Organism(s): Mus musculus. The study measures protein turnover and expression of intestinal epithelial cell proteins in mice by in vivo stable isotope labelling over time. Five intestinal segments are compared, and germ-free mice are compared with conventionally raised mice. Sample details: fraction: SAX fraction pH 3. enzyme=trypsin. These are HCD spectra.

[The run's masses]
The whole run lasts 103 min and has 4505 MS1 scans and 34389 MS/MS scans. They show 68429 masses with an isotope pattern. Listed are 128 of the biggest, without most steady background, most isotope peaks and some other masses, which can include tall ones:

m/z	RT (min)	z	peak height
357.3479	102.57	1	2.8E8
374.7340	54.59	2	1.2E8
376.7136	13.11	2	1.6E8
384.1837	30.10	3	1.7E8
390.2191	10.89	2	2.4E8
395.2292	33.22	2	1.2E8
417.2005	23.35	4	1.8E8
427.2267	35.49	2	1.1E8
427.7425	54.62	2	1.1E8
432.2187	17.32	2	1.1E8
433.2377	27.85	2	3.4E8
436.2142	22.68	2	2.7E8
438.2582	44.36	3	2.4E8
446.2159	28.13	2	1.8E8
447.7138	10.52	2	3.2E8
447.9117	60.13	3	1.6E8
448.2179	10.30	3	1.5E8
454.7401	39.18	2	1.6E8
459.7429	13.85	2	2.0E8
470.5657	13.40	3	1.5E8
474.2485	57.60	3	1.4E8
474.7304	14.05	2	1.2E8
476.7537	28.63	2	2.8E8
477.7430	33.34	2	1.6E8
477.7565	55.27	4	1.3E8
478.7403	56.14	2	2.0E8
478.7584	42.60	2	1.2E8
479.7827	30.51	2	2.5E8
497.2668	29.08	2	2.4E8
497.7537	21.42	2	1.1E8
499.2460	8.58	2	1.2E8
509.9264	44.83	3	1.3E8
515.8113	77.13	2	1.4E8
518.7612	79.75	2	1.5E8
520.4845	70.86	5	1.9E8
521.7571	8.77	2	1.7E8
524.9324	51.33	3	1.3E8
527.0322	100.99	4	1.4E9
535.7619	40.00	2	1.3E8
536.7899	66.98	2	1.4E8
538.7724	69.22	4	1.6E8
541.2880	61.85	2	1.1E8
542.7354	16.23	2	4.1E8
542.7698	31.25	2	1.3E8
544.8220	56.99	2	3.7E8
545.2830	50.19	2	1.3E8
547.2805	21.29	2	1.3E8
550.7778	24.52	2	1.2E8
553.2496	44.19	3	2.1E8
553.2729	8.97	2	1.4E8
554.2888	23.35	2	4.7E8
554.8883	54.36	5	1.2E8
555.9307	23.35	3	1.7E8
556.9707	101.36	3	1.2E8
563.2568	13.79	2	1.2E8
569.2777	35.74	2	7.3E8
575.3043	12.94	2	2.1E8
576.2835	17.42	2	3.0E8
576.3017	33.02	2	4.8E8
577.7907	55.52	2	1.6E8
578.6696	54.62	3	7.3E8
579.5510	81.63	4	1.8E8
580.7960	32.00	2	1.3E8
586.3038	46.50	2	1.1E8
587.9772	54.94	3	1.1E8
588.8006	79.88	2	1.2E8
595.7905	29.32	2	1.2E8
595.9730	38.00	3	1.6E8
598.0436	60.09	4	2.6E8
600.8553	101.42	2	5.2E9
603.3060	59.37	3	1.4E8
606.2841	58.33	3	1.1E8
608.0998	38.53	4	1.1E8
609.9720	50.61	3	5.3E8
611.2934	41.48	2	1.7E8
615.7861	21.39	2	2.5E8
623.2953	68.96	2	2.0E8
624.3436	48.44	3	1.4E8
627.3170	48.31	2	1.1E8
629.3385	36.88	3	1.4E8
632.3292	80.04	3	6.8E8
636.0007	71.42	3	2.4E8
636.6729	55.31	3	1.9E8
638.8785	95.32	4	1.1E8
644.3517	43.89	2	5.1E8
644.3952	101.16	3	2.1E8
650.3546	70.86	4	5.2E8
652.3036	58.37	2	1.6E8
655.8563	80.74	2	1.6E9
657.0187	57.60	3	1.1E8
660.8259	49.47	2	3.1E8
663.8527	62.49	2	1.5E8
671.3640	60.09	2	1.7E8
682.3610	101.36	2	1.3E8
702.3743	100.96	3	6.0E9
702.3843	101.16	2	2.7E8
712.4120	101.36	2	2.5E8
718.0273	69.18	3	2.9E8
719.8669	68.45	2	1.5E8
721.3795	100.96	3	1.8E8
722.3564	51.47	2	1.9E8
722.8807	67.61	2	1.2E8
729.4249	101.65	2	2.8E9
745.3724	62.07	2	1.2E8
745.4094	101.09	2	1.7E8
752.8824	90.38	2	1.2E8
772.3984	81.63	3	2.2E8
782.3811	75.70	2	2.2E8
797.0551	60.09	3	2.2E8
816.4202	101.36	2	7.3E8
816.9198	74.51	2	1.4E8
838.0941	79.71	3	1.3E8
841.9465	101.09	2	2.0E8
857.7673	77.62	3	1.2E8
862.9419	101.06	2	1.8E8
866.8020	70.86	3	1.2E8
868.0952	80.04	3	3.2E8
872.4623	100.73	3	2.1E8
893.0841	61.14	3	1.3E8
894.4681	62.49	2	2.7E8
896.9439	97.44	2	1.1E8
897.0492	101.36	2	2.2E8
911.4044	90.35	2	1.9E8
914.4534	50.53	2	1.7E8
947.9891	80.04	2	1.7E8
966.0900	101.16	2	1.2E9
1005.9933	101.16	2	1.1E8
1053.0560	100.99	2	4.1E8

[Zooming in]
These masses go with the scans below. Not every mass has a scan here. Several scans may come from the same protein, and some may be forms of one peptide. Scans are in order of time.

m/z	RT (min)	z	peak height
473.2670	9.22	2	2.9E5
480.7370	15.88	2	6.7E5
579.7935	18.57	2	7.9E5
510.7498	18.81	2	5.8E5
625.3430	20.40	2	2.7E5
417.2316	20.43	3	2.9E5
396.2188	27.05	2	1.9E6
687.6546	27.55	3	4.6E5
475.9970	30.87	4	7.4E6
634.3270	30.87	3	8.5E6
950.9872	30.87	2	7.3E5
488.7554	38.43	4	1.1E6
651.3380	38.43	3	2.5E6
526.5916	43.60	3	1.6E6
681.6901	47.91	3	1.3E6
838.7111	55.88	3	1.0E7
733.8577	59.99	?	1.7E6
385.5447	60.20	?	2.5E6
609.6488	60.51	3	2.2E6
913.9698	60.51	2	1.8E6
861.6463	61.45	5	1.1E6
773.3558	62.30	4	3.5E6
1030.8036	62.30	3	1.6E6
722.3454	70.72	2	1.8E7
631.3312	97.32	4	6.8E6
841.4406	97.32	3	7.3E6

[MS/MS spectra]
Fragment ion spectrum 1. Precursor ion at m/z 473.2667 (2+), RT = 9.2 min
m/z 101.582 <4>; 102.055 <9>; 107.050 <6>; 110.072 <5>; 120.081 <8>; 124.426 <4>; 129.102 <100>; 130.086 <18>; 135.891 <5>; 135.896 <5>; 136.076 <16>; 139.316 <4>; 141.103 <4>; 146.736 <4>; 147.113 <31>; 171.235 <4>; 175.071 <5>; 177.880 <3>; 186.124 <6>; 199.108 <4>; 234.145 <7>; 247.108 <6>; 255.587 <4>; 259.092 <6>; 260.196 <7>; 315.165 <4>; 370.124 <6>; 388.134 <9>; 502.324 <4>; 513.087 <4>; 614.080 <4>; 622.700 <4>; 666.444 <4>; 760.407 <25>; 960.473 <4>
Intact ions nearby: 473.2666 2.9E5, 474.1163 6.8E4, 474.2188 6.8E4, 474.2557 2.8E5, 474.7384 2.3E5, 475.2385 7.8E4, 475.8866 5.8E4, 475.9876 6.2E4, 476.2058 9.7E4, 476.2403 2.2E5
Ions assigned: 147.113: y1 +K, 260.196: y2 +L, 502.324: y4 +EL, 760.407: y6 +EE, 186.124: b2 +GK, 315.165: b3 +E, 129.102: y1-18, 130.086: y1-17, 370.124: EEE-18 internal, 388.134: EEE internal, 102.055: E immonium
Potential peptides: {"GKEEELLK": "high, 85%"}

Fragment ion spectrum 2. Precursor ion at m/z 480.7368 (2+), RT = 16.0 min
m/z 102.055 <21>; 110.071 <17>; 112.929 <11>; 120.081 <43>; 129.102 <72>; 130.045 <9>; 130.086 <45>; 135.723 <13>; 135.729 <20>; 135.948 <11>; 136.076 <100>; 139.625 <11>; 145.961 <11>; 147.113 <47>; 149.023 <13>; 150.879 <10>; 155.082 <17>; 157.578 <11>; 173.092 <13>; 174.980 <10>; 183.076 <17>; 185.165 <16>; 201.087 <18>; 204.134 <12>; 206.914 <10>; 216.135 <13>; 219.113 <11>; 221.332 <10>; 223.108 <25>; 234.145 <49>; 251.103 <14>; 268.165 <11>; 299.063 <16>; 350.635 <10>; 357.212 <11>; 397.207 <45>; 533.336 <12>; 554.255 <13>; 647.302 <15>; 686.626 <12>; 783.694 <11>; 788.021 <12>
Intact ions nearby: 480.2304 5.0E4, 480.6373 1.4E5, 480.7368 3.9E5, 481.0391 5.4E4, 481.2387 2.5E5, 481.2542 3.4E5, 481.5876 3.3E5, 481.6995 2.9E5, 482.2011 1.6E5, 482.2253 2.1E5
Ions assigned: 147.113: y1 +K, 234.145: y2 +S, 397.207: y3 +Y, 647.302: y5 +SY, 201.087: b2 +EA, 129.102: y1-18, 130.086: y1-17, 216.135: y2-18, 183.076: b2-18, 102.055: a1, 173.092: a2, 223.108: SY-28 internal, 251.103: SY internal, 136.076: Y immonium
Potential peptides: {"EAISYYSK": "very high, 99%"}
Source protein: Trafficking protein particle complex subunit 9 (Trappc9, Q3U0M1)

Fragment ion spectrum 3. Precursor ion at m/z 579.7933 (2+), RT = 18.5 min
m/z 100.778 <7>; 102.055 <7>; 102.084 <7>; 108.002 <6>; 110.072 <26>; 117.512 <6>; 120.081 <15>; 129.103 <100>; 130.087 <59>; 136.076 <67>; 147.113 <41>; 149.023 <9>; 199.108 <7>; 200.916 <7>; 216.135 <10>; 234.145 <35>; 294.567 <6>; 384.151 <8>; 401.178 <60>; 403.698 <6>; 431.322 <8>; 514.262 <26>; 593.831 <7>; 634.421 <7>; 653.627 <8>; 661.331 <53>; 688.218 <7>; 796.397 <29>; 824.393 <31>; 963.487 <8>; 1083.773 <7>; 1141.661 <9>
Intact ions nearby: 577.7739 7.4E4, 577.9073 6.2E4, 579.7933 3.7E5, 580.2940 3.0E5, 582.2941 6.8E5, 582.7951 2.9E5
Ions assigned: 147.113: y1 +K, 234.145: y2 +S, 401.178: b3 +RED, 514.262: b4 +I, 661.331: b5 +F, 824.393: b6 +Y, 129.103: y1-18, 130.087: y1-17, 216.135: y2-18, 384.151: b3-17, 403.698: b6-18^2+, 796.397: a6, 102.055: E immonium, 120.081: F immonium, 136.076: Y immonium
Potential peptides: {"REDIFYTSK": "very high, 99%"}
Source protein: 3-alpha-hydroxysteroid dehydrogenase type 1 (Akr1c14, Q91WT7) (or a close relative)

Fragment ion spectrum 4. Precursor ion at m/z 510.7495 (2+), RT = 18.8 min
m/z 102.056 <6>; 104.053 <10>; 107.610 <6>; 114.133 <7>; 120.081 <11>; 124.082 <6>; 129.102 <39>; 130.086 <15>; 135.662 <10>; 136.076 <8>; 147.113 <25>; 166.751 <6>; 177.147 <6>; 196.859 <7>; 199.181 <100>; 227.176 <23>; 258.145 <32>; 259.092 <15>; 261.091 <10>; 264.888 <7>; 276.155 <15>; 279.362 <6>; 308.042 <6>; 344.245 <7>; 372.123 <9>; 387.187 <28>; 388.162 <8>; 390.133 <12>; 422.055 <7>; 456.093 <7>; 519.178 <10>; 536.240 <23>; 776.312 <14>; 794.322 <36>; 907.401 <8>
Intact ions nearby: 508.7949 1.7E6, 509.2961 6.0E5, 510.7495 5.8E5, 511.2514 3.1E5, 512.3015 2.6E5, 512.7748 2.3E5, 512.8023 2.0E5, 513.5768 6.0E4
Ions assigned: 147.113: y1 +K, 276.155: y2 +E, 536.240: y4 +ME, 794.322: y6 +EE, 907.401: y7 +I, 227.176: b2 +LI, 129.102: y1-18, 130.086: y1-17, 258.145: y2-18, 387.187: y3-18, 776.312: y6-18, 199.181: a2, 259.092: EE internal, 261.091: EM internal, 372.123: EEM-18 internal, 390.133: EEM internal, 519.178: EEME internal, 102.056: E immonium, 104.053: M immonium
Potential peptides: {"LIEEMEEK": "very high, 99%"}
Source protein: Kinesin-like protein KIF16B (Kif16b, B1AVY7)

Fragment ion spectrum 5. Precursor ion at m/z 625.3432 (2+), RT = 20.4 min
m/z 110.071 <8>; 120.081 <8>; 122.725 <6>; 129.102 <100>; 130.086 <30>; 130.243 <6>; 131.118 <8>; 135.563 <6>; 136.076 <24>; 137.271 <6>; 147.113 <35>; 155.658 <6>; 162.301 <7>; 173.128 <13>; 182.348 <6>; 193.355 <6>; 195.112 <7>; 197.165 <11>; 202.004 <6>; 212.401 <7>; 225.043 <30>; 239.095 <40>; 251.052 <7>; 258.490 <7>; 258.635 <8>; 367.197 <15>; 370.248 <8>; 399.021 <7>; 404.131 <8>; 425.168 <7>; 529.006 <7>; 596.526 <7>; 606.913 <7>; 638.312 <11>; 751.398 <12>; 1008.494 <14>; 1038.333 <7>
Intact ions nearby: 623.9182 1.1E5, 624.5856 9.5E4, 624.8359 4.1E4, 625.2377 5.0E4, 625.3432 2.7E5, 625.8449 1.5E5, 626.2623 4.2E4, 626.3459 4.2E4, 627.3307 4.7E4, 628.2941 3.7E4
Ions assigned: 147.113: y1 +K, 367.197: y3 +GY, 638.312: y6 +AAE, 751.398: y7 +L, 1008.494: y9 +QE, 370.248: b3 +KLQ, 129.102: y1-18, 130.086: y1-17, 136.076: Y immonium
Potential peptides: {"KLQELAAEGYK": "very high, 99%"}
Source protein: Bifunctional polynucleotide phosphatase/kinase (Pnkp, Q9JLV6)

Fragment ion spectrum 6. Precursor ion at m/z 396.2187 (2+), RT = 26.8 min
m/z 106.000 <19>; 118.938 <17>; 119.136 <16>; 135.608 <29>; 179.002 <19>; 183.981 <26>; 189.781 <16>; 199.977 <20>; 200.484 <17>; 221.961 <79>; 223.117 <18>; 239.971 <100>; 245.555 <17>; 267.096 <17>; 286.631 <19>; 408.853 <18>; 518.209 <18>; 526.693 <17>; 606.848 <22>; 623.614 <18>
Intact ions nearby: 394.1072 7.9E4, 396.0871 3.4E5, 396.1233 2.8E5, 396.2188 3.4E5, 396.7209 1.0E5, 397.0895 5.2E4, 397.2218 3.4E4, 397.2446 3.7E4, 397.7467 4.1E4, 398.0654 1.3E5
Ions assigned: no assignments
Potential peptides: unknown

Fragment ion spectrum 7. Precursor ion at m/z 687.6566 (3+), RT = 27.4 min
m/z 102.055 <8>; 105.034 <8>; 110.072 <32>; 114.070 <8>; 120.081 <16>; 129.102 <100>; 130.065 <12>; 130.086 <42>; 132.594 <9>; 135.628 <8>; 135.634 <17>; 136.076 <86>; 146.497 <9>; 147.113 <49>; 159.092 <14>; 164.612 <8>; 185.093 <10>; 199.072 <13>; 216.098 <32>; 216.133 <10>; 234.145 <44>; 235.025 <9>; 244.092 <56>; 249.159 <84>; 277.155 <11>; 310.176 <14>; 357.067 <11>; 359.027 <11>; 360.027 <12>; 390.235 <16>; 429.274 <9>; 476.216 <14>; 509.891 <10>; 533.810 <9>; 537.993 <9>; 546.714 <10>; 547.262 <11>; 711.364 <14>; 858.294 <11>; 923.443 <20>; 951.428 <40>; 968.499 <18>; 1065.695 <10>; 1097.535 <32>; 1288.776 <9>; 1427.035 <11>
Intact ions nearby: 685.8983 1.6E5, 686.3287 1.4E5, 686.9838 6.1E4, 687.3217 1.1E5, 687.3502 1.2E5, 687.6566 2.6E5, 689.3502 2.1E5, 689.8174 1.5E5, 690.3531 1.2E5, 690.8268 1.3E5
Ions assigned: 147.113: y1 +K, 234.145: y2 +S, 390.235: y4 +GV, 277.155: y5^2+ +Y, 711.364: y7 +SA, 923.443: y9 +PD, 244.092: b2 +NE, 951.428: b8, 476.216: b8^2+, 129.102: y1-18, 130.086: y1-17, 216.133: y2-18, 216.098: a2, 102.055: E immonium, 110.072: H immonium, 136.076: Y immonium, 159.092: W immonium
Potential peptides: {"NEVHEREGWPDSAYGVSK isolated at M+1": "high, 90%"}
Source protein: Carbonyl reductase [NADPH] 3 (Cbr3, Q8K354)

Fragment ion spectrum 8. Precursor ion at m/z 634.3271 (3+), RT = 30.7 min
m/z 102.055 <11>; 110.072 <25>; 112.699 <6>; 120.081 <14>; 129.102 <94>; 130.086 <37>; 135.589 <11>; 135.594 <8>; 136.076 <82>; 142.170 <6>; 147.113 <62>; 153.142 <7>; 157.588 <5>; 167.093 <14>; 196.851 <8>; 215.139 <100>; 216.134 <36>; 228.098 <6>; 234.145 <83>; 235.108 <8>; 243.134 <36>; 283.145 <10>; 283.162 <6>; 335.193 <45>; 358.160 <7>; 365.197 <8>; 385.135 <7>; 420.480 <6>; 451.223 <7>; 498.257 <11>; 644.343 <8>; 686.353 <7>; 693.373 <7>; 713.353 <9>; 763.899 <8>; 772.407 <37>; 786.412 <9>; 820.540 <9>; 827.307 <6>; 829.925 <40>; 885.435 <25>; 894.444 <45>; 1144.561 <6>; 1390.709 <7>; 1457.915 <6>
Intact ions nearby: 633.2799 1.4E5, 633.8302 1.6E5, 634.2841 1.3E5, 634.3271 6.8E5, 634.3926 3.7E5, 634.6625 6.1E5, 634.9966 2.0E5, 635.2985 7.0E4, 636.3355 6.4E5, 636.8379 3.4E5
Ions assigned: 147.113: y1 +K, 234.145: y2 +S, 335.193: y3 +T, 498.257: y4 +Y, 693.373: y11^2+, 772.407: y13^2+ +GT, 829.925: y14^2+ +D, 894.444: y15^2+ +E, 243.134: b2 +IE, 358.160: b3 +D, 129.102: y1-18, 130.086: y1-17, 216.134: y2-18, 763.899: y13-17^2+, 885.435: y15-18^2+, 215.139: a2, 102.055: E immonium, 120.081: F immonium, 136.076: Y immonium
Potential peptides: {"IEDGTVKREDIFYTSK": "very high, 99%"}
Source protein: 3-alpha-hydroxysteroid dehydrogenase type 1 (Akr1c14, Q91WT7)

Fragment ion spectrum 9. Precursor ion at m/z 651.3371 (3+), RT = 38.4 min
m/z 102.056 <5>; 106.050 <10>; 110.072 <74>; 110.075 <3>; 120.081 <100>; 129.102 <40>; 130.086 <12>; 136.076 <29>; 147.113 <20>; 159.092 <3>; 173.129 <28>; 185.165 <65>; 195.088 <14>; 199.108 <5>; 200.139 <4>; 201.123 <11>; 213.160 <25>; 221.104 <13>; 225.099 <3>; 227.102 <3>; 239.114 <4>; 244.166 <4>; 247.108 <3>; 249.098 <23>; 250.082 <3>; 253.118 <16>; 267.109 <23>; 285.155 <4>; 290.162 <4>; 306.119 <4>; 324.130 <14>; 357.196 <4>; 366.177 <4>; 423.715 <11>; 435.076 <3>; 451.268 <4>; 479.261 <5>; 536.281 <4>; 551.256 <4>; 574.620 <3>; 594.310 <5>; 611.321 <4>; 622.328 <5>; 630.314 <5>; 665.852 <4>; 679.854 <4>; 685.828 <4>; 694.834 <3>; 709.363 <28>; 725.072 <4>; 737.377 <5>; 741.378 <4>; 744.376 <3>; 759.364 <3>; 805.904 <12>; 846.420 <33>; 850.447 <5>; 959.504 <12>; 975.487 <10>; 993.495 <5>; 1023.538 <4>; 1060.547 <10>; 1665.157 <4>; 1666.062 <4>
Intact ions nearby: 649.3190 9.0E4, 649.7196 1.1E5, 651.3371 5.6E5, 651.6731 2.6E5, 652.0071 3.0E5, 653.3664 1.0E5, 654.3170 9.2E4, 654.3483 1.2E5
Ions assigned: 106.050: y1 +S, 253.118: y2 +F, 622.328: y6, 709.363: y7 +S, 846.420: y8 +H, 423.715: y8^2+, 959.504: y9 +I, 1060.547: y10 +T, 737.377: y14^2+, 805.904: y15^2+ +H, 213.160: b2 +LV, 479.261: b4 +EH, 536.281: b5 +G, 993.495: b9, 850.447: b16^2+, 975.487: b9-18, 185.165: a2, 451.268: a4, 195.088: HG internal, 225.099: HS internal, 239.114: EH-28 internal, 249.098: EH-18 internal, 267.109: EH internal, 285.155: GLN internal, 306.119: EHG-18 internal, 324.130: EHG internal, 366.177: VEH internal, 102.056: E immonium, 110.072: H immonium, 120.081: F immonium
Potential peptides: {"LVEHGLNETIHSRGGVFS": "very high, 99%"}
Source protein: Nuclear pore complex protein Nup54 (Nup54, Q8BTS4)

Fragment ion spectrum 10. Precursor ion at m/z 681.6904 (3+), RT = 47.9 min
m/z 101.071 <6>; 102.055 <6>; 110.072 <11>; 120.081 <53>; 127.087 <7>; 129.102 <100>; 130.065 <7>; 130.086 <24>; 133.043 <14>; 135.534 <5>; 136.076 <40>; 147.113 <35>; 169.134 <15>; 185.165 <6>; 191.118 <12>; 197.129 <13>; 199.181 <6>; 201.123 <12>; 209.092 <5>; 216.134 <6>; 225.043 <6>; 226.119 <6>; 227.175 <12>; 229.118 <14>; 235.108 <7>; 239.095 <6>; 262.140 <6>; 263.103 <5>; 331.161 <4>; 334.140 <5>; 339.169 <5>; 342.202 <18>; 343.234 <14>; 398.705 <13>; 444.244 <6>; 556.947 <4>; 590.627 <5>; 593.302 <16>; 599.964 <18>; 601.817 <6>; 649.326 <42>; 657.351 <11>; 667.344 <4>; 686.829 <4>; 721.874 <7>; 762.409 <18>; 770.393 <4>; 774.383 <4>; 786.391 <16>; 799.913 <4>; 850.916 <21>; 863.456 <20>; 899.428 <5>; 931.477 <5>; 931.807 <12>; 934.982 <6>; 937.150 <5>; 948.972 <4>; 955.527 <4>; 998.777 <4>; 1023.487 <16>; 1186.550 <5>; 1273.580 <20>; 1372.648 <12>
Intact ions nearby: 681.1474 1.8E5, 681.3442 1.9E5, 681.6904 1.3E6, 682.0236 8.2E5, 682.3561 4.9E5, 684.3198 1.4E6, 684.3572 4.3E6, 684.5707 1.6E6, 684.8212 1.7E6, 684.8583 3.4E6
Ions assigned: 147.113: y1 +K, 262.140: y2 +D, 649.326: y6, 762.409: y7 +L, 863.456: y8 +T, 1023.487: y9 +C(+57.02), 1186.550: y10 +Y, 1273.580: y11 +S, 1372.648: y12 +V, 686.829: y12^2+, 799.913: y14^2+ +IL, 216.134: b2 +SK, 331.161: b3 +D, 444.244: b4 +I, 129.102: y1-18, 130.086: y1-17, 342.202: DII internal, 133.043: C(cam) immonium, 136.076: Y immonium
Potential peptides: {"SKDIILVSYC(+57.02)TLGSSRDK isolated at M+1": "very high, 99%"}
Source protein: 3-alpha-hydroxysteroid dehydrogenase type 1 (Akr1c14, Q91WT7)

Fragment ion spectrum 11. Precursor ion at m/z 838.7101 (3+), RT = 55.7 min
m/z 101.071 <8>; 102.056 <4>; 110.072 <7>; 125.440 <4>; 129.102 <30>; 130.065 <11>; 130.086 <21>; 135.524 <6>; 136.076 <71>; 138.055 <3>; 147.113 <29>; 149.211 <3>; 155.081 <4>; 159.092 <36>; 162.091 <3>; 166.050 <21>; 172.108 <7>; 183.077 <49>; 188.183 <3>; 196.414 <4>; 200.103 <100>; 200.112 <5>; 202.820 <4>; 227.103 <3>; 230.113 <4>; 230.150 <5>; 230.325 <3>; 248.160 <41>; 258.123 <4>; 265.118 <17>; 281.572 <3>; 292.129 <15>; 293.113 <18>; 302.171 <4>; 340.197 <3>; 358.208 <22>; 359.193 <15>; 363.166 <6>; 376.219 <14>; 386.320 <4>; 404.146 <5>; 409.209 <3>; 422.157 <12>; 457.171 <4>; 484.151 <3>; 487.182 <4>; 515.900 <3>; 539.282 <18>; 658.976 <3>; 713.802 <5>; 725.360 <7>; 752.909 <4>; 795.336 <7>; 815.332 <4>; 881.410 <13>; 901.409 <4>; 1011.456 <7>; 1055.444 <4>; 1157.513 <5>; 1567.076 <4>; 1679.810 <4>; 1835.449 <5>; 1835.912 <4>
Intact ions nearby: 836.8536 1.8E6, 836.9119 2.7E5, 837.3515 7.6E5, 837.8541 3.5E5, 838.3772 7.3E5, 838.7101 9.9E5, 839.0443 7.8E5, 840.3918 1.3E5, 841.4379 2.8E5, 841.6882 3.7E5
Ions assigned: 147.113: y1 +K, 248.160: y2 +T, 376.219: y3 +Q, 539.282: y4 +Y, 725.360: y5 +W, 881.410: y15^2+, 1011.456: y17^2+ +EM, 1157.513: y19^2+ +YE, 200.103: b2 +AQ, 363.166: b3 +Y, 129.102: y1-18, 130.086: y1-17, 230.150: y2-18, 358.208: y3-18, 359.193: y3-17, 183.077: b2-17, 172.108: a2, 230.113: QT internal, 258.123: AW internal, 265.118: YE-28 internal, 292.129: QY internal, 293.113: YE internal, 404.146: YEE-18 internal, 422.157: YEE internal, 101.071: Q immonium, 102.056: E immonium, 110.072: H immonium, 136.076: Y immonium, 159.092: W immonium
Potential peptides: {"AQYEEMANHSRAEAEAWYQTK isolated at M+1": "high, 90%"}
Source protein: Keratin, type II cytoskeletal 7 (Krt7, Q9DCV7) (or a close relative)

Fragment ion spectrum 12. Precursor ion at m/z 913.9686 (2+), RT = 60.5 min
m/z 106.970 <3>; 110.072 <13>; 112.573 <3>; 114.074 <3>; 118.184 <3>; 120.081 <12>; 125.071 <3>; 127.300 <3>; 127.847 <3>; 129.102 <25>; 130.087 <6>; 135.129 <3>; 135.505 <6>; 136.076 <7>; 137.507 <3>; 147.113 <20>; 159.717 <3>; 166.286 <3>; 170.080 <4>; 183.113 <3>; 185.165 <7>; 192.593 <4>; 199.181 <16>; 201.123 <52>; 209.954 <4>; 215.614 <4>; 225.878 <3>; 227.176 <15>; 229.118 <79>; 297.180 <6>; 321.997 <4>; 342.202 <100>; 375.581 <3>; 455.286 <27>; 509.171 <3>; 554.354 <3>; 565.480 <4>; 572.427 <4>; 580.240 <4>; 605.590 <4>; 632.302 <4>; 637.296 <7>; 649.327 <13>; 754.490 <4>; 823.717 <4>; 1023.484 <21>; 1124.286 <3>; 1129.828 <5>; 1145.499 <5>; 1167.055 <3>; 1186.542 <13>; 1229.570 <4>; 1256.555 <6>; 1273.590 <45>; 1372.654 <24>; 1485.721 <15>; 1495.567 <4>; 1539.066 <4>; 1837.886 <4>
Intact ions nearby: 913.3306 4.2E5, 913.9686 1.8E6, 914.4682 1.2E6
Ions assigned: 147.113: y1 +K, 649.327: y6, 1023.484: y9 +C(+57.02)TL, 1186.542: y10 +Y, 1273.590: y11 +S, 637.296: y11^2+, 1372.654: y12 +V, 229.118: b2 +DI, 342.202: b3 +I, 455.286: b4 +L, 554.354: b5 +V, 129.102: y1-18, 130.087: y1-17, 632.302: y6-17, 1256.555: y11-17, 201.123: a2, 199.181: II-28 internal, 227.176: II internal, 136.076: Y immonium
Potential peptides: {"DIILVSYC(+57.02)TLGSSRDK": "very high, 99%"}
Source protein: 3-alpha-hydroxysteroid dehydrogenase type 1 (Akr1c14, Q91WT7)

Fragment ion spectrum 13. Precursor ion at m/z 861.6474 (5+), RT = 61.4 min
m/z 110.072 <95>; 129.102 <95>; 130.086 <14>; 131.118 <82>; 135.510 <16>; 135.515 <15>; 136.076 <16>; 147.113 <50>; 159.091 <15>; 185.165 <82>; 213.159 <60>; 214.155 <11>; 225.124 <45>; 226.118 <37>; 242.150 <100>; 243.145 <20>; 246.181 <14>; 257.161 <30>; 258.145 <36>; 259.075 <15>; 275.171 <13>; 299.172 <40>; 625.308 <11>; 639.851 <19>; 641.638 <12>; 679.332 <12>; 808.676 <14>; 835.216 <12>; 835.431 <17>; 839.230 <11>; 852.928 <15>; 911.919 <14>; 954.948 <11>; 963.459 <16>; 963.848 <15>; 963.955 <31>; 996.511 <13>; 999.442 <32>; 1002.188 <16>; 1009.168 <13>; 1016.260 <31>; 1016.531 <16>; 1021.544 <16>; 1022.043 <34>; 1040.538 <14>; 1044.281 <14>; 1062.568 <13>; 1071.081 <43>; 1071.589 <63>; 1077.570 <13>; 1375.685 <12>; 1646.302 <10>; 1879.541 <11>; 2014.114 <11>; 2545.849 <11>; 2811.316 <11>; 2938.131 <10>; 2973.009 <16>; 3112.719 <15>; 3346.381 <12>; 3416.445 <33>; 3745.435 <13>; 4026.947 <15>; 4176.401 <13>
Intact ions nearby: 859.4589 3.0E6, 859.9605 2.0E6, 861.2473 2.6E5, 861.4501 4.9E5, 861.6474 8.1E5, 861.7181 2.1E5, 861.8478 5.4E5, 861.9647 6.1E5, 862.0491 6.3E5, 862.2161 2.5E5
Ions assigned: 147.113: y1 +K, 275.171: y2 +Q, 1021.544: y17^2+, 1071.081: y18^2+ +V, 242.150: b2 +LQ, 299.172: b3 +G, 639.851: b11^2+, 963.459: b17^2+, 129.102: y1-18, 130.086: y1-17, 257.161: y2-18, 258.145: y2-17, 1062.568: y18-17^2+, 225.124: b2-17, 954.948: b17-17^2+, 214.155: a2, 625.308: PVYHQ internal, 110.072: H immonium, 136.076: Y immonium, 159.091: W immonium, 963.955: b17^2+ iso1, 1022.043: y17^2+ iso1, 1071.589: y18^2+ iso1
Potential peptides: {"LQGLNKPVYHQLSDC(+57.02)GDHVVIINTRHIAFSGNKWEQK isolated at M+2": "low, 60%"}
Source protein: Large ribosomal subunit protein uL13m (Mrpl13, Q9D1P0), if the peptide is right

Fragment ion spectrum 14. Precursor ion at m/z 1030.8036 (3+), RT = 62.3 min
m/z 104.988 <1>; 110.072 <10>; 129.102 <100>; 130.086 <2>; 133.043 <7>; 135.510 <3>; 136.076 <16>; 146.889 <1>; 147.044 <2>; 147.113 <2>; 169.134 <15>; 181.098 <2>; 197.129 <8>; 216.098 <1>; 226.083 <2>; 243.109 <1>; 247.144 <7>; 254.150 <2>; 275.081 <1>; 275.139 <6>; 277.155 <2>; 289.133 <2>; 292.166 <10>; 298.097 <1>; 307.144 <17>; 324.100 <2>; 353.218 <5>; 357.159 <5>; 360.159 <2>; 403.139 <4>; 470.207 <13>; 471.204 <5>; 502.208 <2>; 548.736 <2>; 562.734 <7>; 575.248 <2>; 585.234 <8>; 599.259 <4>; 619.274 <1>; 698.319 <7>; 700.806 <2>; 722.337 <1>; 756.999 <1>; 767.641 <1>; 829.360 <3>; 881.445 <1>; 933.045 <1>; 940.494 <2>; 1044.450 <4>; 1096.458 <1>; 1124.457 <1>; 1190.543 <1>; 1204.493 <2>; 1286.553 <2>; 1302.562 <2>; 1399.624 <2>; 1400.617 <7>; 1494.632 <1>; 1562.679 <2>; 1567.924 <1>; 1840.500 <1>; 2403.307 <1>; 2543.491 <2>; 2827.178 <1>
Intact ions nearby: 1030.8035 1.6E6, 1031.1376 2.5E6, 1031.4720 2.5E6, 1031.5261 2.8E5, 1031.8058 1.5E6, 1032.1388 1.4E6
Ions assigned: 147.113: y1 +K, 307.144: y2 +C(+57.02), 470.207: y3 +Y, 585.234: y4 +D, 698.319: y5 +L, 829.360: y6 +M, 1044.450: y8 +SQ, 1286.553: y10 +NQ, 1399.624: y11 +L, 292.166: b2 +YK, 129.102: y1-18, 130.086: y1-17, 289.133: y2-18, 275.139: b2-17, 357.159: PVC(+57.02) internal, 360.159: MLD internal, 403.139: C(+57.02)NQ internal, 471.204: PVC(+57.02)N internal, 502.208: VC(+57.02)NQ internal, 599.259: PVC(+57.02)NQ internal, 110.072: H immonium, 133.043: C(cam) immonium, 136.076: Y immonium
Potential peptides: {"YKPVC(+57.02)NQVEC(+57.02)HLYLNQSQMLDYC(+57.02)K": "high, 90%"}
Source protein: 3-alpha-hydroxysteroid dehydrogenase type 1 (Akr1c14, Q91WT7)

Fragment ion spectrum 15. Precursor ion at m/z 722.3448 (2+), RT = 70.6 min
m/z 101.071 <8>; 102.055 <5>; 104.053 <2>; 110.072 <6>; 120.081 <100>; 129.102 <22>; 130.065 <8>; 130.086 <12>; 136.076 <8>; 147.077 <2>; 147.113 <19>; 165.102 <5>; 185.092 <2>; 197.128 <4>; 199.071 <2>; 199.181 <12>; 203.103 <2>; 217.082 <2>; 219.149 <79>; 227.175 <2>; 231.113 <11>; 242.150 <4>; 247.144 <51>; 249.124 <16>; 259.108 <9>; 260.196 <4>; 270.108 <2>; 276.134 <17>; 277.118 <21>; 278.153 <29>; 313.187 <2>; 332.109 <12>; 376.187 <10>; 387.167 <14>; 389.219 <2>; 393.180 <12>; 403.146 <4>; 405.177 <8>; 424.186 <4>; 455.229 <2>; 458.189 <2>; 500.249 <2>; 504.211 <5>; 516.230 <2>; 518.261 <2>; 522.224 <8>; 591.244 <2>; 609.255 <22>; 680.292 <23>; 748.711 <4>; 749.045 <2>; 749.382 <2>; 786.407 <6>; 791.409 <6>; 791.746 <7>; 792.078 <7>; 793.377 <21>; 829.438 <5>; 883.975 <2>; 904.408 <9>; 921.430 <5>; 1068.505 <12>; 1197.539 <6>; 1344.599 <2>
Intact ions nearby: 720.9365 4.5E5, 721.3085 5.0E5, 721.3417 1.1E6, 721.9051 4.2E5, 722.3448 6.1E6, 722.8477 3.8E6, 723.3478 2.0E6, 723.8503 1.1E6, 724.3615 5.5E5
Ions assigned: 147.113: y1 +K, 278.153: y2 +M, 393.180: y3 +D, 522.224: y4 +E, 609.255: y5 +S, 680.292: y6 +A, 793.377: y7 +L, 921.430: y8 +Q, 1068.505: y9 +F, 1197.539: y10 +E, 247.144: b2 +VF, 376.187: b3 +E, 129.102: y1-18, 130.086: y1-17, 504.211: y4-18, 591.244: y5-18, 904.408: y8-17, 219.149: a2, 199.071: SE-18 internal, 217.082: SE internal, 242.150: QL internal, 249.124: FE-28 internal, 259.108: FE-18 internal, 276.134: FQ internal, 277.118: FE internal, 313.187: QLA internal, 332.109: SED internal, 387.167: EFQ-18 internal, 389.219: FQL internal, 403.146: ASED internal, 405.177: EFQ internal, 424.186: FEF internal, 518.261: EFQL internal, 101.071: Q immonium, 102.055: E immonium, 104.053: M immonium, 120.081: F immonium
Potential peptides: {"VFEFQLASEDMK": "very high, 99%"}
Source protein: 3-alpha-hydroxysteroid dehydrogenase type 1 (Akr1c14, Q91WT7)

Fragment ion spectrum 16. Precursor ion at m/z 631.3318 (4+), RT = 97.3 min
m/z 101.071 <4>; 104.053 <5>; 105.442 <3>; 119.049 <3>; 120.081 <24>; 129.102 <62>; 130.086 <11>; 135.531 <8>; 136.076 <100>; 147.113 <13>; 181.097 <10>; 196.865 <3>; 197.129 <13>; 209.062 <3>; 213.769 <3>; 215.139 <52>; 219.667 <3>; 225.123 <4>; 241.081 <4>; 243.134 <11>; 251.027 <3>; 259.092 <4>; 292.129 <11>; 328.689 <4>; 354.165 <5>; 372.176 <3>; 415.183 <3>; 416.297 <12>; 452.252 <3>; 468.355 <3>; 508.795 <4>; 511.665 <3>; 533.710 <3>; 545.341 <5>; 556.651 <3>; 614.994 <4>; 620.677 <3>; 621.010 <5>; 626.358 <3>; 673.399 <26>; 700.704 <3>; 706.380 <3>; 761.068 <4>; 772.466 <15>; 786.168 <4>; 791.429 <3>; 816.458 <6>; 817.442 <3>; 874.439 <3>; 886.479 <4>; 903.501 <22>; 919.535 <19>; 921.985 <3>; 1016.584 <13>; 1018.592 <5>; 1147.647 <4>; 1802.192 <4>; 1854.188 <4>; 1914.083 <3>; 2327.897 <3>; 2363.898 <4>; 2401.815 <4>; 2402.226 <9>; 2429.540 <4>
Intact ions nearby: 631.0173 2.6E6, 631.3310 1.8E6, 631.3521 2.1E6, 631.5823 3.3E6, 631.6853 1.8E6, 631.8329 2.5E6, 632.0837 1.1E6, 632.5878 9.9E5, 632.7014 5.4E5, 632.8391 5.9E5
Ions assigned: 147.113: y1 +K, 816.458: y7, 903.501: y8 +S, 452.252: y8^2+, 1016.584: y9 +L, 508.795: y9^2+, 620.677: y16^3+, 706.380: y18^3+ +QE, 243.134: b2 +EL, 129.102: y1-18, 130.086: y1-17, 886.479: y8-17, 921.985: y16-17^2+, 225.123: b2-18, 215.139: a2, 292.129: YQ internal, 101.071: Q immonium, 136.076: Y immonium, 621.010: y16^3+ iso1
Potential peptides: {"ELYQEAREC(+57.02)LTLLSQRLGSQK": "high, 90%"}
Source protein: Metaxin-1 (Mtx1, P47802)

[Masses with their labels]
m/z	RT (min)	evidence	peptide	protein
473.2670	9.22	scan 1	GKEEELLK	-
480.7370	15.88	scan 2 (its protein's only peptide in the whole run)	EAISYYSK	Trappc9 (rests on one peptide)
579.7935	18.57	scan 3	REDIFYTSK	Akr1c14 (or a close relative)
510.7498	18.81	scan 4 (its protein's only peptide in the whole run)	LIEEMEEK	Kif16b (rests on one peptide)
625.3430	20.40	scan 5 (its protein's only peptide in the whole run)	KLQELAAEGYK	Pnkp (rests on one peptide)
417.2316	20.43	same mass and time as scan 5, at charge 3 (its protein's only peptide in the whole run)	KLQELAAEGYK	Pnkp (rests on one peptide)
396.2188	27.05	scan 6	unknown	-
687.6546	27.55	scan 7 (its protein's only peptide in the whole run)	NEVHEREGWPDSAYGVSK isolated at M+1	Cbr3 (rests on one peptide)
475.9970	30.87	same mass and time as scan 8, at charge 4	IEDGTVKREDIFYTSK	Akr1c14
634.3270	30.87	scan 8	IEDGTVKREDIFYTSK	Akr1c14
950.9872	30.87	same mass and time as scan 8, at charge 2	IEDGTVKREDIFYTSK	Akr1c14
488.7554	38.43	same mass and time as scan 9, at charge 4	LVEHGLNETIHSRGGVFS	Nup54
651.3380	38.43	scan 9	LVEHGLNETIHSRGGVFS	Nup54
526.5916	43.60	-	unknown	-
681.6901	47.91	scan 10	SKDIILVSYC(+57.02)TLGSSRDK isolated at M+1	Akr1c14
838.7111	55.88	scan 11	AQYEEMANHSRAEAEAWYQTK isolated at M+1	Krt7 (or a close relative)
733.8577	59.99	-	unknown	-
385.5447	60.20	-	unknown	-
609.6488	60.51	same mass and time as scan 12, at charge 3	DIILVSYC(+57.02)TLGSSRDK	Akr1c14
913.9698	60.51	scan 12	DIILVSYC(+57.02)TLGSSRDK	Akr1c14
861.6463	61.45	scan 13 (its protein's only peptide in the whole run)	LQGLNKPVYHQLSDC(+57.02)GDHVVIINTRHIAFSGNKWEQK isolated at M+2 (uncertain)	Mrpl13, if the peptide is right (rests on one peptide)
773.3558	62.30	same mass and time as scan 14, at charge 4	YKPVC(+57.02)NQVEC(+57.02)HLYLNQSQMLDYC(+57.02)K	Akr1c14
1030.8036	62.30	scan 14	YKPVC(+57.02)NQVEC(+57.02)HLYLNQSQMLDYC(+57.02)K	Akr1c14
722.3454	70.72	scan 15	VFEFQLASEDMK	Akr1c14
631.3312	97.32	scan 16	ELYQEAREC(+57.02)LTLLSQRLGSQK	Mtx1
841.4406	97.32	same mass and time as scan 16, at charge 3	ELYQEAREC(+57.02)LTLLSQRLGSQK	Mtx1

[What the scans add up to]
- Scans 3, 8, 10, 12, 14 and 15: 6 peptides of 3-alpha-hydroxysteroid dehydrogenase type 1 (Akr1c14, Q91WT7). These scans cover residues 69-84, 184-225 and 283-294 of its 323 residues. 1 of the peptides could also come from a close relative.